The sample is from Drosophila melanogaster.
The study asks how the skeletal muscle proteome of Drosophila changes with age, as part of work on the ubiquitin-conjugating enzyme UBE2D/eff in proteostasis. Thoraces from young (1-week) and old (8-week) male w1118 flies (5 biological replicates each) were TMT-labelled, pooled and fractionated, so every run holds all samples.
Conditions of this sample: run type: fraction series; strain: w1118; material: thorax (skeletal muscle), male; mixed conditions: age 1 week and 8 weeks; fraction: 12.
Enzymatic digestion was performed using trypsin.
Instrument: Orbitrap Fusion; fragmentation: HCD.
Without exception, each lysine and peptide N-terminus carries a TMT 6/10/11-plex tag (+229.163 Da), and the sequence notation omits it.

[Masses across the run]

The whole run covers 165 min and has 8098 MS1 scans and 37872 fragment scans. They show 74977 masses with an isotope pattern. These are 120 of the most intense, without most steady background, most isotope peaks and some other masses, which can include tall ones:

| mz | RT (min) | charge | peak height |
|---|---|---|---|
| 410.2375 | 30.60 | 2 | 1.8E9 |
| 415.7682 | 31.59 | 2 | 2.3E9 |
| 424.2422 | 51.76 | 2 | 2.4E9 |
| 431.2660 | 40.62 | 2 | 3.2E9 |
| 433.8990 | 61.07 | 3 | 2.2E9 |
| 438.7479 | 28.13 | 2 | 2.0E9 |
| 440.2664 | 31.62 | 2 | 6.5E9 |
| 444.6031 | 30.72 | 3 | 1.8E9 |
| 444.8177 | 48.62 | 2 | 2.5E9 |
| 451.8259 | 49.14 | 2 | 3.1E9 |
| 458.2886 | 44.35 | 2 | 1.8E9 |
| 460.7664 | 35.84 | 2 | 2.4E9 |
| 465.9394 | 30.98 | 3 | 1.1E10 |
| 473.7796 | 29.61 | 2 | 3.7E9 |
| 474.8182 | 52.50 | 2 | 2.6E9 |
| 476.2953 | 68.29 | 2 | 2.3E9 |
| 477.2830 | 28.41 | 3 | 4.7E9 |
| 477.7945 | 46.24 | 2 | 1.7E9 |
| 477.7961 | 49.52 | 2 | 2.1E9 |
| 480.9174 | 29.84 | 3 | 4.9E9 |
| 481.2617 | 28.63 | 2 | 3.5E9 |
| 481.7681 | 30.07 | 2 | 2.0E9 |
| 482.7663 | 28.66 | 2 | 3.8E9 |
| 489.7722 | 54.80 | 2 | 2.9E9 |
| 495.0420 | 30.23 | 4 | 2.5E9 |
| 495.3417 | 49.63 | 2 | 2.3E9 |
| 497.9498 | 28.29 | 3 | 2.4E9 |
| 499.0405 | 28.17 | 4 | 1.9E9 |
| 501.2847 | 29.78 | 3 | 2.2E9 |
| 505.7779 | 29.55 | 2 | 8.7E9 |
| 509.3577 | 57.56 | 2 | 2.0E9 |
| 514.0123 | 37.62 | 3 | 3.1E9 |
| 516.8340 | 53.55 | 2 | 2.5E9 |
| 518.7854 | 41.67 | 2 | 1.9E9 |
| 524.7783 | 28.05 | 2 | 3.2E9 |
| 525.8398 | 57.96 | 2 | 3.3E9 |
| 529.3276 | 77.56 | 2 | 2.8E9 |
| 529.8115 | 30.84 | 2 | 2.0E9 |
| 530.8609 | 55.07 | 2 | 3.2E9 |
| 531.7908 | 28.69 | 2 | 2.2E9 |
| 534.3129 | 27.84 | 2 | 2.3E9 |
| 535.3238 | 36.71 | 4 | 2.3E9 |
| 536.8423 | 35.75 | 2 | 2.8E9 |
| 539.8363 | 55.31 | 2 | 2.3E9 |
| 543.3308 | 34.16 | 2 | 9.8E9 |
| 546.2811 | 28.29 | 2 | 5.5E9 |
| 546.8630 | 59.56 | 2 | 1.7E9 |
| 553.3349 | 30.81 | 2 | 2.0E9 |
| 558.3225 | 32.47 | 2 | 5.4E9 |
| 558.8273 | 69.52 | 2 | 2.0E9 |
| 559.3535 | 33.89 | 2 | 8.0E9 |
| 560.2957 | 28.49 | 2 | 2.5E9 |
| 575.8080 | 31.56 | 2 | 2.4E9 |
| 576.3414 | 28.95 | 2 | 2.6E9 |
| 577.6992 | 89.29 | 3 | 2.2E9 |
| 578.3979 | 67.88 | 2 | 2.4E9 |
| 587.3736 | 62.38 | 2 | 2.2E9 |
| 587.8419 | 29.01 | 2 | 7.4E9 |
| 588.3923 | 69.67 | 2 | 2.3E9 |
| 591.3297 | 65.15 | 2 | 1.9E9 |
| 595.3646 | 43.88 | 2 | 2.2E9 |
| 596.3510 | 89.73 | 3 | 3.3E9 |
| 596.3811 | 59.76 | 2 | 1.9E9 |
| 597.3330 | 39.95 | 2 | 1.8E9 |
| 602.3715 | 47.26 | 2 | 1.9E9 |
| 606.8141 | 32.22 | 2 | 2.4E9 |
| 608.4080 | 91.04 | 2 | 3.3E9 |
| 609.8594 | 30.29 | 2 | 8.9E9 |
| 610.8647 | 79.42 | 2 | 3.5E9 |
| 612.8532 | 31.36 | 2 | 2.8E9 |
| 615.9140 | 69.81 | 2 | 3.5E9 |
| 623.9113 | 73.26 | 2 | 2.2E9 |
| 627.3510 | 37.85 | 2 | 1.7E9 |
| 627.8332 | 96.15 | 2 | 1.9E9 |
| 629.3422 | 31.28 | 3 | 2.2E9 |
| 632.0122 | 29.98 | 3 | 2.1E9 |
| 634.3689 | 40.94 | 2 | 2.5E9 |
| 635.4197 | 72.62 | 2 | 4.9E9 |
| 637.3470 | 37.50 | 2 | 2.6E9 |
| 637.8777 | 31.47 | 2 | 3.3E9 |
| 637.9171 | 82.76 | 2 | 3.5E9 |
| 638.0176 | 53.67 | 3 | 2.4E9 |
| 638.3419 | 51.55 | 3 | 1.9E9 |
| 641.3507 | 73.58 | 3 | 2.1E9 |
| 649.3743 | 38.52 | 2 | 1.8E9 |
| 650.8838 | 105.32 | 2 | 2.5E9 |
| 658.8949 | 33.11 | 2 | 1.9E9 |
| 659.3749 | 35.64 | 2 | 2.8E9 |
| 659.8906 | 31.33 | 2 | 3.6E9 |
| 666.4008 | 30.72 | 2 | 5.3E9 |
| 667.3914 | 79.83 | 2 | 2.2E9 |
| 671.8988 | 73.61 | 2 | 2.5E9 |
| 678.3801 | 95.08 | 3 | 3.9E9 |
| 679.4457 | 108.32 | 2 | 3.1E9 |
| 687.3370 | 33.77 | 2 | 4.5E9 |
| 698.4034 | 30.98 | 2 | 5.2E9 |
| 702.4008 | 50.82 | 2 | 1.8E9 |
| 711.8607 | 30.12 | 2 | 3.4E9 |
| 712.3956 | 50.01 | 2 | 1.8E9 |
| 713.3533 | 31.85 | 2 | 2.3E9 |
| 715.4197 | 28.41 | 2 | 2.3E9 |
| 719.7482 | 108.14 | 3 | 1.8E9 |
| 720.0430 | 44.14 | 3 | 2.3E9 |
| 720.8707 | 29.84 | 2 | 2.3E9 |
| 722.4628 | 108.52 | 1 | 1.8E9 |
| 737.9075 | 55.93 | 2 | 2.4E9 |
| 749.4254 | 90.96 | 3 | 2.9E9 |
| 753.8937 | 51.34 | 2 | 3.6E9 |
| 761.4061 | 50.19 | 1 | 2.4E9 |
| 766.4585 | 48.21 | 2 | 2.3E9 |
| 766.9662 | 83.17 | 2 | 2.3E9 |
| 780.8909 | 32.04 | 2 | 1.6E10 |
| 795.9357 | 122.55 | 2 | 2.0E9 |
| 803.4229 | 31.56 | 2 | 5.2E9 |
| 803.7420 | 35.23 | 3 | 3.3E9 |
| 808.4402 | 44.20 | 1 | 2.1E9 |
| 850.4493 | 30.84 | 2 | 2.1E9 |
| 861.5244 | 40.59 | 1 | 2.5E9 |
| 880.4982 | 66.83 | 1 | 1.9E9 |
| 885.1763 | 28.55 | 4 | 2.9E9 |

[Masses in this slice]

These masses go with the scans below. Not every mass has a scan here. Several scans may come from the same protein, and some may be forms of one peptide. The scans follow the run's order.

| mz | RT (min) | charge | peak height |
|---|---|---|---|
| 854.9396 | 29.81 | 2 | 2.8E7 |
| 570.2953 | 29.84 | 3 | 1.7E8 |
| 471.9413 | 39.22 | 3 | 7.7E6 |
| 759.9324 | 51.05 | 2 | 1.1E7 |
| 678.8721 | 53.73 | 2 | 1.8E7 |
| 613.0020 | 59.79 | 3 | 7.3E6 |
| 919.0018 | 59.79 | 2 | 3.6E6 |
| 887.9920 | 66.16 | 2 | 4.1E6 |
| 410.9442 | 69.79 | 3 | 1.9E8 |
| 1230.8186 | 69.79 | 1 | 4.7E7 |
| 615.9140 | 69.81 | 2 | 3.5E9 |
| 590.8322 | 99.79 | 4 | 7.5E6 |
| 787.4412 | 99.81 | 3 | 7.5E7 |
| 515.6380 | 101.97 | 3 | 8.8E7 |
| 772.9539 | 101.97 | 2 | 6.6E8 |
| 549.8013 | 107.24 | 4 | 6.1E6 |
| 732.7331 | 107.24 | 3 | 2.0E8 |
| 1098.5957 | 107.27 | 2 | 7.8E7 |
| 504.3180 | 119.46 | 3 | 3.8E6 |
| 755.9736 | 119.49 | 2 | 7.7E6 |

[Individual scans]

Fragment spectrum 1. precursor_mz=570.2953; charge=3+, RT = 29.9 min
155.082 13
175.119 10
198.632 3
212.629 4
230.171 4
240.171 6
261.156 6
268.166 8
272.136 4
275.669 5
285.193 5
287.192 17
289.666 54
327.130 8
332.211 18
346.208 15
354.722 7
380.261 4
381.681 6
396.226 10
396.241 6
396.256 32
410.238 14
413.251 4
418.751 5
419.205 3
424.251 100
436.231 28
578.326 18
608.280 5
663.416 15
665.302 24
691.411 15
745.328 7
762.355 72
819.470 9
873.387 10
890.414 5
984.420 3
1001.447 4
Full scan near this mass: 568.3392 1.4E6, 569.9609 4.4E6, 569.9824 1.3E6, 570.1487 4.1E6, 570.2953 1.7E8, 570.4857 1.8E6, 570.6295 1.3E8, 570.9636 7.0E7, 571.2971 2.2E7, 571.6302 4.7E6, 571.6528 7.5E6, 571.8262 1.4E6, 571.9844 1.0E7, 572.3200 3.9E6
Peptide: GHPGLQQPGGDFNR
Confidence: 0.99
Identified fragments: b2 (424.251); y7 (762.355); b4 2+ (289.666); a2 (396.256); y3 (436.231); y6 (665.302); b4 (578.326); b1 (287.192); b5 2+ (346.208); a5 (663.416); b5 (691.411); b6 2+ (410.238); PG internal (155.082); y8-NH3 (873.387); y1 (175.119); PGLQ internal (396.226); b6 (819.470); PGL internal (268.166); PGGD internal (327.130); y7-NH3 (745.328); y7 2+ (381.681); b3 2+ (261.156); y8 (890.414); y5 (608.280); y2-NH3 (272.136); tag ion (230.171); y9-NH3 (1001.447); b2 2+ (212.629); y3-NH3 (419.205)

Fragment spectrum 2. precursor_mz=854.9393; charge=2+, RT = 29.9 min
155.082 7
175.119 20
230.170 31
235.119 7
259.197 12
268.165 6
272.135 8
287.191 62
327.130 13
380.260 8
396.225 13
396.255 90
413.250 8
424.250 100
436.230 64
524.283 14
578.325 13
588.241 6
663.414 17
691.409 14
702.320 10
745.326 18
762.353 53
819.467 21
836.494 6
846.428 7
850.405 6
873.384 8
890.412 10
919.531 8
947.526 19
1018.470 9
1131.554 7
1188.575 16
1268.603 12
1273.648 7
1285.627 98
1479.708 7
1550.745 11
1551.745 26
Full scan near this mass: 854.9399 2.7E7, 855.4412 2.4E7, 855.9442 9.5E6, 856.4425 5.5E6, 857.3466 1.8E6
The same neutral mass as scan 1, in a different charge state and at about the same time. Recurring here: that scan's b2, b4, b5, b6, y1, y3, y7 and y8.
Peptide: GHPGLQQPGGDFNR
Confidence: 0.99
Identified fragments: b2 (424.250); y12 (1285.627); a2 (396.255); y3 (436.230); b1 (287.191); y7 (762.353); tag ion (230.170); b6 (819.467); y1 (175.119); b7 (947.526); y7-NH3 (745.326); a5 (663.414); y11 (1188.575); b5 (691.409); PGLQQ internal (524.283); b4 (578.325); PGGD internal (327.130); PGLQ internal (396.225); a1 (259.197); y12-NH3 (1268.603); y8 (890.412); y9 (1018.470); y2-NH3 (272.135); y8-NH3 (873.384); a7 (919.531); HP internal (235.119); precursor-NH3 2+ (846.428); y10 (1131.554); PG internal (155.082); b11 (1273.648); PGGDFN internal (588.241); PGL internal (268.165)

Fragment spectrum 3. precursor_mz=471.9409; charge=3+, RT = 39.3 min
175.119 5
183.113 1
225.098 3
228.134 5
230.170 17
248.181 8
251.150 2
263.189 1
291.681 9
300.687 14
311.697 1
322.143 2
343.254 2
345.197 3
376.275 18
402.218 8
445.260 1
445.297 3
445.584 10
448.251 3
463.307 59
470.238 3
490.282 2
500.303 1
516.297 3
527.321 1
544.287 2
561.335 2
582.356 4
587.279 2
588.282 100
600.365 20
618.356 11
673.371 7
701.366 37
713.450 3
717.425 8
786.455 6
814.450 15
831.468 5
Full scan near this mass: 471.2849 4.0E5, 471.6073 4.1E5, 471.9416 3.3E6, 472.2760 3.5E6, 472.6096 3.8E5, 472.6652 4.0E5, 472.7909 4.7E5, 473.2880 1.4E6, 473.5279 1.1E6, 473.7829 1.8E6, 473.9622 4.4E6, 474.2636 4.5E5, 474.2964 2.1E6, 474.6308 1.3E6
Peptide: GDADLLHSK
Confidence: 0.99
Identified fragments: b4 (588.282); y2 (463.307); b5 (701.366); y3 (600.365); y1 (376.275); tag ion (230.170); b6 (814.450); y3 2+ (300.687); y3-H2O 2+ (291.681); b2 (402.218); a5 (673.371); a6 (786.455); y3-H2O (582.356); HS internal (225.098); y2-H2O (445.297); y4 (713.450); LH internal (251.150); a3 (445.260)

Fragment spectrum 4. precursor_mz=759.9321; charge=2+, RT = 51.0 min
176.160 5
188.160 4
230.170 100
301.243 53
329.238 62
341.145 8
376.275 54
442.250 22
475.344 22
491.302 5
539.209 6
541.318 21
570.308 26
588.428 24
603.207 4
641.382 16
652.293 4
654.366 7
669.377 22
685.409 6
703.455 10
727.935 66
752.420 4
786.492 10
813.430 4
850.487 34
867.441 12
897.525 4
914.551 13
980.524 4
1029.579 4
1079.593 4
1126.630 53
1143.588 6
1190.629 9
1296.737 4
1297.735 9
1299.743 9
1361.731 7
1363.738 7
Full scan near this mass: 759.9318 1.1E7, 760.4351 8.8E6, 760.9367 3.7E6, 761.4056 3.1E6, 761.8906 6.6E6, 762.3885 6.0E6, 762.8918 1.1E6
Peptide: VPDQM(+15.99)DIVK
Confidence: 0.99
Identified fragments: tag ion (230.170); precursor-CH4SO 2+ (727.935); b1 (329.238); y1 (376.275); a1 (301.243); y8-CH4SO (1126.630); y5 (850.487); y3 (588.428); y2 (475.344); b4 (669.377); b3 (541.318); a4 (641.382); y6-CH4SO (914.551); b6-CH4SO (867.441); y4 (703.455); y5-CH4SO (786.492); y8 (1190.629); PDQ internal (341.145); b8 (1143.588); y7-CH4SO (1029.579); b7-CH4SO (980.524); b8-CH4SO (1079.593); PDQM(+15.99)D internal (603.207)

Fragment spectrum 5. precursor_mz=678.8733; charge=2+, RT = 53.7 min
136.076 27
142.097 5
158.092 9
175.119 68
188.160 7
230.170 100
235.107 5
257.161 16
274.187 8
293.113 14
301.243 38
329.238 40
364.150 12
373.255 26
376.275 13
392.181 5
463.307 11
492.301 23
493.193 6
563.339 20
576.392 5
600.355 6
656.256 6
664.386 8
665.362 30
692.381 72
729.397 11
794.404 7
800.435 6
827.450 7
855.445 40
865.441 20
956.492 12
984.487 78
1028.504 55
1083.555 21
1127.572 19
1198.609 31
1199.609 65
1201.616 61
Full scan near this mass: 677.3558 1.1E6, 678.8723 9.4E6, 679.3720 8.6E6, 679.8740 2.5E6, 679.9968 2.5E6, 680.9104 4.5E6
Peptide: VYAEYEVVR
Confidence: 0.99
Identified fragments: tag ion (230.170); b6 (984.487); b4 (692.381); y1 (175.119); y8 (1028.504); b5 (855.445); b1 (329.238); a1 (301.243); y5 (665.362); imm Y (136.076); y3 (373.255); b2 (492.301); b7 (1083.555); y7 (865.441); b3 (563.339); y2-NH3 (257.161); EY internal (293.113); YAE internal (364.150); a6 (956.492); y1-NH3 (158.092); y2 (274.187); a4 (664.386); y6 (794.404); a5 (827.450); AEYE internal (493.193); YA internal (235.107); YEV internal (392.181)

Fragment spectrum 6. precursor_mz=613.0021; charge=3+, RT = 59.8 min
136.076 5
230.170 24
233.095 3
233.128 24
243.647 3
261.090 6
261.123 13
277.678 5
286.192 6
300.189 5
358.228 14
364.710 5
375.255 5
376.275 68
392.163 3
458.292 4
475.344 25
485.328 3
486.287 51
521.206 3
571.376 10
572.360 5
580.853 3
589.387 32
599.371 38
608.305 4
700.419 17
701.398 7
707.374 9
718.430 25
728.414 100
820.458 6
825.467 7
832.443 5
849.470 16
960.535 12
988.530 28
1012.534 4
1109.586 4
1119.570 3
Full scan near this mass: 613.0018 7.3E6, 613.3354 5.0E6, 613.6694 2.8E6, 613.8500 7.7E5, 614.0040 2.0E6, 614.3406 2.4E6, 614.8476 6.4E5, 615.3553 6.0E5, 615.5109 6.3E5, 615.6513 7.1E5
Peptide: QQIEPYMENVK
Confidence: 0.99
Identified fragments: b4 (728.414); y1 (376.275); b2 (486.287); b3 (599.371); y3 (589.387); b6 (988.530); y4 (718.430); y2 (475.344); tag ion (230.170); PY-CO internal (233.128); y4-H2O (700.419); y5 (849.470); b1 (358.228); PY internal (261.123); a6 (960.535); a3 (571.376); y4-NH3 (701.398); b5 (825.467); ME internal (261.090); imm Y (136.076); y5-NH3 (832.443); y3-NH3 (572.360); a2 (458.292); y7 (1109.586); y6 (1012.534); EPYM internal (521.206); b7 (1119.570); PYM internal (392.163); ME-CO internal (233.095)

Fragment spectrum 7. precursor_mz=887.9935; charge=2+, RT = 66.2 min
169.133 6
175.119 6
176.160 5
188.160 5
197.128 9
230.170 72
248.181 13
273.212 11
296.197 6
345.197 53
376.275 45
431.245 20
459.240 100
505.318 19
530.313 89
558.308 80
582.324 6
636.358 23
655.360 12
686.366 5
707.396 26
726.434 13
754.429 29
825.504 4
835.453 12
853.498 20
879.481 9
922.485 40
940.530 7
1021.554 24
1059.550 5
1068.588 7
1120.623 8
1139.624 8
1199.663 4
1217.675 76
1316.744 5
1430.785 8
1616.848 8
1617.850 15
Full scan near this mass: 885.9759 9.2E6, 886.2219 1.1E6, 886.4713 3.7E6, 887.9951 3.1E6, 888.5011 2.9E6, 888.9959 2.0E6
Peptide: DNVPVVSQAMEK
Confidence: 0.99
Identified fragments: b2 (459.240); a3 (530.313); b3 (558.308); y9 (1217.675); tag ion (230.170); b1 (345.197); y1 (376.275); y6 (922.485); b5 (754.429); y4 (707.396); y7 (1021.554); y3 (636.358); b6 (853.498); a2 (431.245); y2 (505.318); a5 (726.434); b4 (655.360); y5 (835.453); precursor-NH3 2+ (879.481); VP internal (197.128); b9 (1139.624); y11 (1430.785); y8 (1120.623); b7 (940.530); b8 (1068.588); VP-CO internal (169.133); PVVSQA internal (582.324); VPV internal (296.197); y10 (1316.744); a6 (825.504); y9-H2O (1199.663)

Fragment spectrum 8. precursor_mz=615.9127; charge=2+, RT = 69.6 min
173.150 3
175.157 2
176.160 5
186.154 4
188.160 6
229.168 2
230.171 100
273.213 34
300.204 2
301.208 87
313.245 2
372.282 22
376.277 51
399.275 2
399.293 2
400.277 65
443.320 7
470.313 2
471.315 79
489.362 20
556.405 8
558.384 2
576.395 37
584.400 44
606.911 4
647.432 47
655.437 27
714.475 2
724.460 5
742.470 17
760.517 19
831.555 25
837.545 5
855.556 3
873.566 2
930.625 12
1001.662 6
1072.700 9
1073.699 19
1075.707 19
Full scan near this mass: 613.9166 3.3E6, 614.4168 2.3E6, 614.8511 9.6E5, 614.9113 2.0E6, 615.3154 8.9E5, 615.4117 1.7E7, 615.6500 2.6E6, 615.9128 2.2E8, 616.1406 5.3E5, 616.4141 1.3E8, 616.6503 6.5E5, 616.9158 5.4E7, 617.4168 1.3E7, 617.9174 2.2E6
Peptide: AVAIASLK
Confidence: 0.99
Identified fragments: tag ion (230.171); b1 (301.208); b3 (471.315); b2 (400.277); y1 (376.277); y4 (647.432); b4 (584.400); y3 (576.395); a1 (273.213); b5 (655.437); y6 (831.555); a2 (372.282); y2 (489.362); y5 (760.517); b6 (742.470); y7 (930.625); a4 (556.405); a3 (443.320); b7-H2O (837.545); b6-H2O (724.460); precursor-H2O 2+ (606.911); b7 (855.556); a6 (714.475); y3-H2O (558.384)

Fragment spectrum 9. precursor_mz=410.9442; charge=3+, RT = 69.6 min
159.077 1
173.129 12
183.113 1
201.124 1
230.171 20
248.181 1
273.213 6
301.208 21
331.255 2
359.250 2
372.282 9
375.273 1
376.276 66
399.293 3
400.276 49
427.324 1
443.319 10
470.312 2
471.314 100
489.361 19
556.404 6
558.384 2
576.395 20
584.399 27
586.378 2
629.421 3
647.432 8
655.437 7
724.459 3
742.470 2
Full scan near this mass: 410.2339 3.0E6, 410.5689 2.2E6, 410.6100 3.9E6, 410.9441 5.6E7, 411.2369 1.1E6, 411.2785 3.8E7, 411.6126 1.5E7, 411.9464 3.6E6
The same neutral mass as scan 8, at another charge and at about the same time. Shared peaks include scan 8's b3, b4, b5, b6, y1, y2, y3 and y4.
Peptide: AVAIASLK
Confidence: 0.99
Identified fragments: b3 (471.314); y1 (376.276); b2 (400.276); b4 (584.399); b1 (301.208); y3 (576.395); tag ion (230.171); y2 (489.361); SL-CO internal (173.129); a3 (443.319); a2 (372.282); y4 (647.432); b5 (655.437); a1 (273.213); a4 (556.404); b6-H2O (724.459); y4-H2O (629.421); y3-H2O (558.384); y1-NH3 (359.250); b6 (742.470); AS internal (159.077); SL-H2O internal (183.113); SL internal (201.124)

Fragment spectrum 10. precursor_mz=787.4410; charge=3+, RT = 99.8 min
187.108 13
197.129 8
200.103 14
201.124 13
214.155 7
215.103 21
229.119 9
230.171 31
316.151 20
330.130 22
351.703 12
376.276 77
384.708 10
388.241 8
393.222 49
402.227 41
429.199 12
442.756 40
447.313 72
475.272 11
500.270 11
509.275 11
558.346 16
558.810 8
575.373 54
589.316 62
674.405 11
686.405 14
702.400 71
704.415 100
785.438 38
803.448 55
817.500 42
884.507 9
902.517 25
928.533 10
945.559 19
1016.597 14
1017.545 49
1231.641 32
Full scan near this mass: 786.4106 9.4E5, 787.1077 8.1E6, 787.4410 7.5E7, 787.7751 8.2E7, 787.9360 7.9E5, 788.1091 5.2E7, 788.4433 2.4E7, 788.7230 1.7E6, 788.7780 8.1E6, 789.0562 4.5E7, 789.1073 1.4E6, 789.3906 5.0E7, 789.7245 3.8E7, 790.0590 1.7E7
Peptide: SASNLTVDVDLAQIEQAK
Confidence: 0.99
Identified fragments: y4 (704.415); y1 (376.276); y2 (447.313); b5 (702.400); b4 (589.316); b6 (803.448); y3 (575.373); b8 (1017.545); y5 (817.500); b6-H2O (785.438); b10 (1231.641); tag ion (230.171); b7 (902.517); DVD internal (330.130); VD internal (215.103); TVD internal (316.151); y6 (945.559); y3-NH3 (558.346); y7 (1016.597); AQ internal (200.103); y4-H2O (686.405); TV internal (201.124); VD-CO internal (187.108); VDVD internal (429.199); a5 (674.405); b3 (475.272); y6-NH3 (928.533); DL internal (229.119); b7-H2O (884.507); b2 (388.241)

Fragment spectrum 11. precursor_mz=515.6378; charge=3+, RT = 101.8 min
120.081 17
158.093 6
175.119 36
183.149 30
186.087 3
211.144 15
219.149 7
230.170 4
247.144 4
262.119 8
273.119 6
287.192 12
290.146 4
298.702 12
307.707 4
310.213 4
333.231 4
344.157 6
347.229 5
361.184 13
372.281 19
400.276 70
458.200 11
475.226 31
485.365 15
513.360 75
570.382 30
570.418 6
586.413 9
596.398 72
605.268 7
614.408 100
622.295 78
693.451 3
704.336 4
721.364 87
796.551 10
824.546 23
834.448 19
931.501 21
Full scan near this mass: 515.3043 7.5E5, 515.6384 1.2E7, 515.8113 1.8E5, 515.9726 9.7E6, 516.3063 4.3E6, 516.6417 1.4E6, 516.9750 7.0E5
Peptide: GLITPIVFNADR
Confidence: 0.99
Identified fragments: b4 (614.408); y6 (721.364); y5 (622.295); b3 (513.360); b4-H2O (596.398); b2 (400.276); y1 (175.119); y4 (475.226); PI-CO internal (183.149); b6 (824.546); y8 (931.501); y7 (834.448); a2 (372.281); imm F (120.081); a3 (485.365); PI internal (211.144); y3 (361.184); b1 (287.192); y4-NH3 (458.200); a6 (796.551); a4 (586.413); FN internal (262.119); y5-NH3 (605.268); VF-CO internal (219.149); y1-NH3 (158.093); y2-NH3 (273.119); y3-NH3 (344.157); tag ion (230.170); y2 (290.146); VF internal (247.144); y6-NH3 (704.336); PIV internal (310.213); NA internal (186.087); b5-H2O (693.451)

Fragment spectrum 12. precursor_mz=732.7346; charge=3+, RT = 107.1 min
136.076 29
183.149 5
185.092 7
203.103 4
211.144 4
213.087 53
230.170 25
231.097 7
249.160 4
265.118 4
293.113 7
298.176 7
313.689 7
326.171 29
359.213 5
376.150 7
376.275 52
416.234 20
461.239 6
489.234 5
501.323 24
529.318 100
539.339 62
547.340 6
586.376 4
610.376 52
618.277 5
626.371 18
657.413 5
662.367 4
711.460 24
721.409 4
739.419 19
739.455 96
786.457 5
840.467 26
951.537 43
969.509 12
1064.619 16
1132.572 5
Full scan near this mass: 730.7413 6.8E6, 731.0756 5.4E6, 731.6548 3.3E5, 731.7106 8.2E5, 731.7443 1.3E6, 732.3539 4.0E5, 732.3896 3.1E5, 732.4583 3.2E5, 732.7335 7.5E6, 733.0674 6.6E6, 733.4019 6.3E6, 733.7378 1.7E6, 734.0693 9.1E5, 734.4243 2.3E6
Peptide: EGIPIPDLYETEAYK
Confidence: 0.99
Identified fragments: b3 (529.318); b5 (739.455); y2 (539.339); PD internal (213.087); y1 (376.275); y3 (610.376); b7 (951.537); IPD internal (326.171); imm Y (136.076); y5 (840.467); tag ion (230.170); a5 (711.460); a3 (501.323); b2 (416.234); y4 (739.419); b4 (626.371); b8 (1064.619); y6 (969.509); YE internal (293.113); PD-CO internal (185.092); ET internal (231.097); PDLY internal (489.234); b1 (359.213); y7 (1132.572); IP-CO internal (183.149); PDLYE internal (618.277); ET-CO internal (203.103); YE-CO internal (265.118); IP internal (211.144); y4-H2O (721.409)

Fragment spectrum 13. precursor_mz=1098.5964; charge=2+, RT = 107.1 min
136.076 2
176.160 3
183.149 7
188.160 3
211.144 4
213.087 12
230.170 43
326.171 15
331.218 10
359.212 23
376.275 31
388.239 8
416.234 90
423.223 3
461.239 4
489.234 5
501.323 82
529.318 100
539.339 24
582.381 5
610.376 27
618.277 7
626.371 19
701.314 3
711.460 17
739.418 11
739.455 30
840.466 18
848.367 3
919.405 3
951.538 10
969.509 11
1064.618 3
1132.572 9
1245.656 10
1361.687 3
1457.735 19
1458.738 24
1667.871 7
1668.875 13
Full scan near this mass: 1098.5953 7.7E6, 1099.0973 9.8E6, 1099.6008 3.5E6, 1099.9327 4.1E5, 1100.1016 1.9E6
The same neutral mass as scan 12, at another charge and at about the same time. Recurring here: that scan's b8, y1, y2, y3, y4, y5, y6 and y7.
Peptide: EGIPIPDLYETEAYK
Confidence: 0.99
Identified fragments: b3 (529.318); b2 (416.234); a3 (501.323); tag ion (230.170); y1 (376.275); b5 (739.455); y3 (610.376); y10 isotope (1458.738); y2 (539.339); b1 (359.212); y10 (1457.735); b4 (626.371); y5 (840.466); a5 (711.460); IPD internal (326.171); y12 isotope (1668.875); PD internal (213.087); y4 (739.418); y6 (969.509); b7 (951.538); a1 (331.218); y8 (1245.656); y7 (1132.572); a2 (388.239); y12 (1667.871); IP-CO internal (183.149); PDLYE internal (618.277); PDLY internal (489.234); IP internal (211.144); PIPD internal (423.223); b8 (1064.618); imm Y (136.076)

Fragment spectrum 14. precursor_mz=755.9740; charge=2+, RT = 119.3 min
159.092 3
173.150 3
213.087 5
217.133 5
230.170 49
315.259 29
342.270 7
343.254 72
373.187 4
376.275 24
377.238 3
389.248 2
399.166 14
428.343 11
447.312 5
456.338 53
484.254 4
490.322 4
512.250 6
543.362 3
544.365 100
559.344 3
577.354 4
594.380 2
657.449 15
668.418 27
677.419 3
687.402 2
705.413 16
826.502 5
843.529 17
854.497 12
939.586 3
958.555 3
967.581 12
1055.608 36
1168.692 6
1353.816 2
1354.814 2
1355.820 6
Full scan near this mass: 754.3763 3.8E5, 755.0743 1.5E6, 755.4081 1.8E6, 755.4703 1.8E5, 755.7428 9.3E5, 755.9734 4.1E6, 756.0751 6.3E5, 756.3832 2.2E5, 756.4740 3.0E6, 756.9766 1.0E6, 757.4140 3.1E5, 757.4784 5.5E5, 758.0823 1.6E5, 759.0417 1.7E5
Peptide: IIPDWLPAK
Confidence: 0.99
Identified fragments: y3 (544.365); b1 (343.254); b2 (456.338); tag ion (230.170); y7 (1055.608); a1 (315.259); b4 (668.418); y1 (376.275); y5 (843.529); y4 (657.449); PDW internal (399.166); b5 (854.497); b6 (967.581); a2 (428.343); IPDW internal (512.250); y8 (1168.692); PD internal (213.087); y2 (447.312); y5-NH3 (826.502); imm W (159.092); a6 (939.586); y6 (958.555)

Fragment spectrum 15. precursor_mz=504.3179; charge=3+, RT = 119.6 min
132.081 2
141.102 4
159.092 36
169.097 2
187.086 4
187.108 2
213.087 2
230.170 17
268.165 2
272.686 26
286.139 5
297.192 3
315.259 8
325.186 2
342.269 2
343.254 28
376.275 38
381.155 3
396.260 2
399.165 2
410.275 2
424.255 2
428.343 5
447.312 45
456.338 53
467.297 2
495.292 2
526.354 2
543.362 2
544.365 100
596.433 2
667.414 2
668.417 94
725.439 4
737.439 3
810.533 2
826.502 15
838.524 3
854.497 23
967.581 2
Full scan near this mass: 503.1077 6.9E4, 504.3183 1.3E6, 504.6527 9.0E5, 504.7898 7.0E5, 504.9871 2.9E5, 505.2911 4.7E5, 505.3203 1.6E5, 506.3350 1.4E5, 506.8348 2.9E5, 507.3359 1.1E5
Same neutral mass as scan 14, in a different charge state and at about the same time. Recurring here: that scan's b1, b2, b4, b5, b6, y1, y2 and y3.
Peptide: IIPDWLPAK
Confidence: 0.99
Identified fragments: y3 (544.365); b4 (668.417); b2 (456.338); y2 (447.312); y1 (376.275); imm W (159.092); b1 (343.254); y3 2+ (272.686); b5 (854.497); tag ion (230.170); y5-NH3 (826.502); a1 (315.259); a2 (428.343); PA-CO internal (141.102); b6 (967.581); PDW internal (399.165); PD internal (213.087); PA internal (169.097); y3-H2O (526.354)

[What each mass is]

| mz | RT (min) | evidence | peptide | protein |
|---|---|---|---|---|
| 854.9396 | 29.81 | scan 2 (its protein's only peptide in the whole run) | GHPGLQQPGGDFNR | Gbp2 (rests on one peptide) |
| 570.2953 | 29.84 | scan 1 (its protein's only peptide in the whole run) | GHPGLQQPGGDFNR | Gbp2 (rests on one peptide) |
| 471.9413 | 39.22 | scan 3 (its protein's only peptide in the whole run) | GDADLLHSK | Uncharacterized protein, isoform C (Q9VF13) (rests on one peptide) |
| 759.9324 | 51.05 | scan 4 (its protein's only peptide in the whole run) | VPDQM(+15.99)DIVK | RpS19a (rests on one peptide) |
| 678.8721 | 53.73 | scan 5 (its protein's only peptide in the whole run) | VYAEYEVVR | TTLL12 (rests on one peptide) |
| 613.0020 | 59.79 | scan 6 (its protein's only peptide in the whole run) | QQIEPYMENVK | lectin-29Ca-RA (rests on one peptide) |
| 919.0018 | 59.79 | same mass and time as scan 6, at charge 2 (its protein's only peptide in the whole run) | QQIEPYMENVK | lectin-29Ca-RA (rests on one peptide) |
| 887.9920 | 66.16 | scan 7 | DNVPVVSQAMEK | Gk1 |
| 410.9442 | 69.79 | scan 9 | AVAIASLK | Dlat |
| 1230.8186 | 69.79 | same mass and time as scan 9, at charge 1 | AVAIASLK | Dlat |
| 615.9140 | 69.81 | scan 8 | AVAIASLK | Dlat |
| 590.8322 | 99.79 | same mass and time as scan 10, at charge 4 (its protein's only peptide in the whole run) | SASNLTVDVDLAQIEQAK | Gbs-76A (rests on one peptide) |
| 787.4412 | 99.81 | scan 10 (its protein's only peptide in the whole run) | SASNLTVDVDLAQIEQAK | Gbs-76A (rests on one peptide) |
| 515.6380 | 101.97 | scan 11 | GLITPIVFNADR | Dlat |
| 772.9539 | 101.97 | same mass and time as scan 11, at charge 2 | GLITPIVFNADR | Dlat |
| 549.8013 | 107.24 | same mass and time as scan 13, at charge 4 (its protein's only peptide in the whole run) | EGIPIPDLYETEAYK | CPT2 (rests on one peptide) |
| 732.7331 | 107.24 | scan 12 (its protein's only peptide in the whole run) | EGIPIPDLYETEAYK | CPT2 (rests on one peptide) |
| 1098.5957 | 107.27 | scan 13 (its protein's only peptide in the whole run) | EGIPIPDLYETEAYK | CPT2 (rests on one peptide) |
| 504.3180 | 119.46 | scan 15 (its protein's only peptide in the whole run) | IIPDWLPAK | mRpL45 (rests on one peptide) |
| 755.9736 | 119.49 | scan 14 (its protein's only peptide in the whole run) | IIPDWLPAK | mRpL45 (rests on one peptide) |

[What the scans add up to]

- Scans 8, 9 and 11: 2 peptides of dihydrolipoyllysine-residue acetyltransferase (Dlat, Q9VM14). These scans cover residues 347-354 and 384-395 of its 512 residues.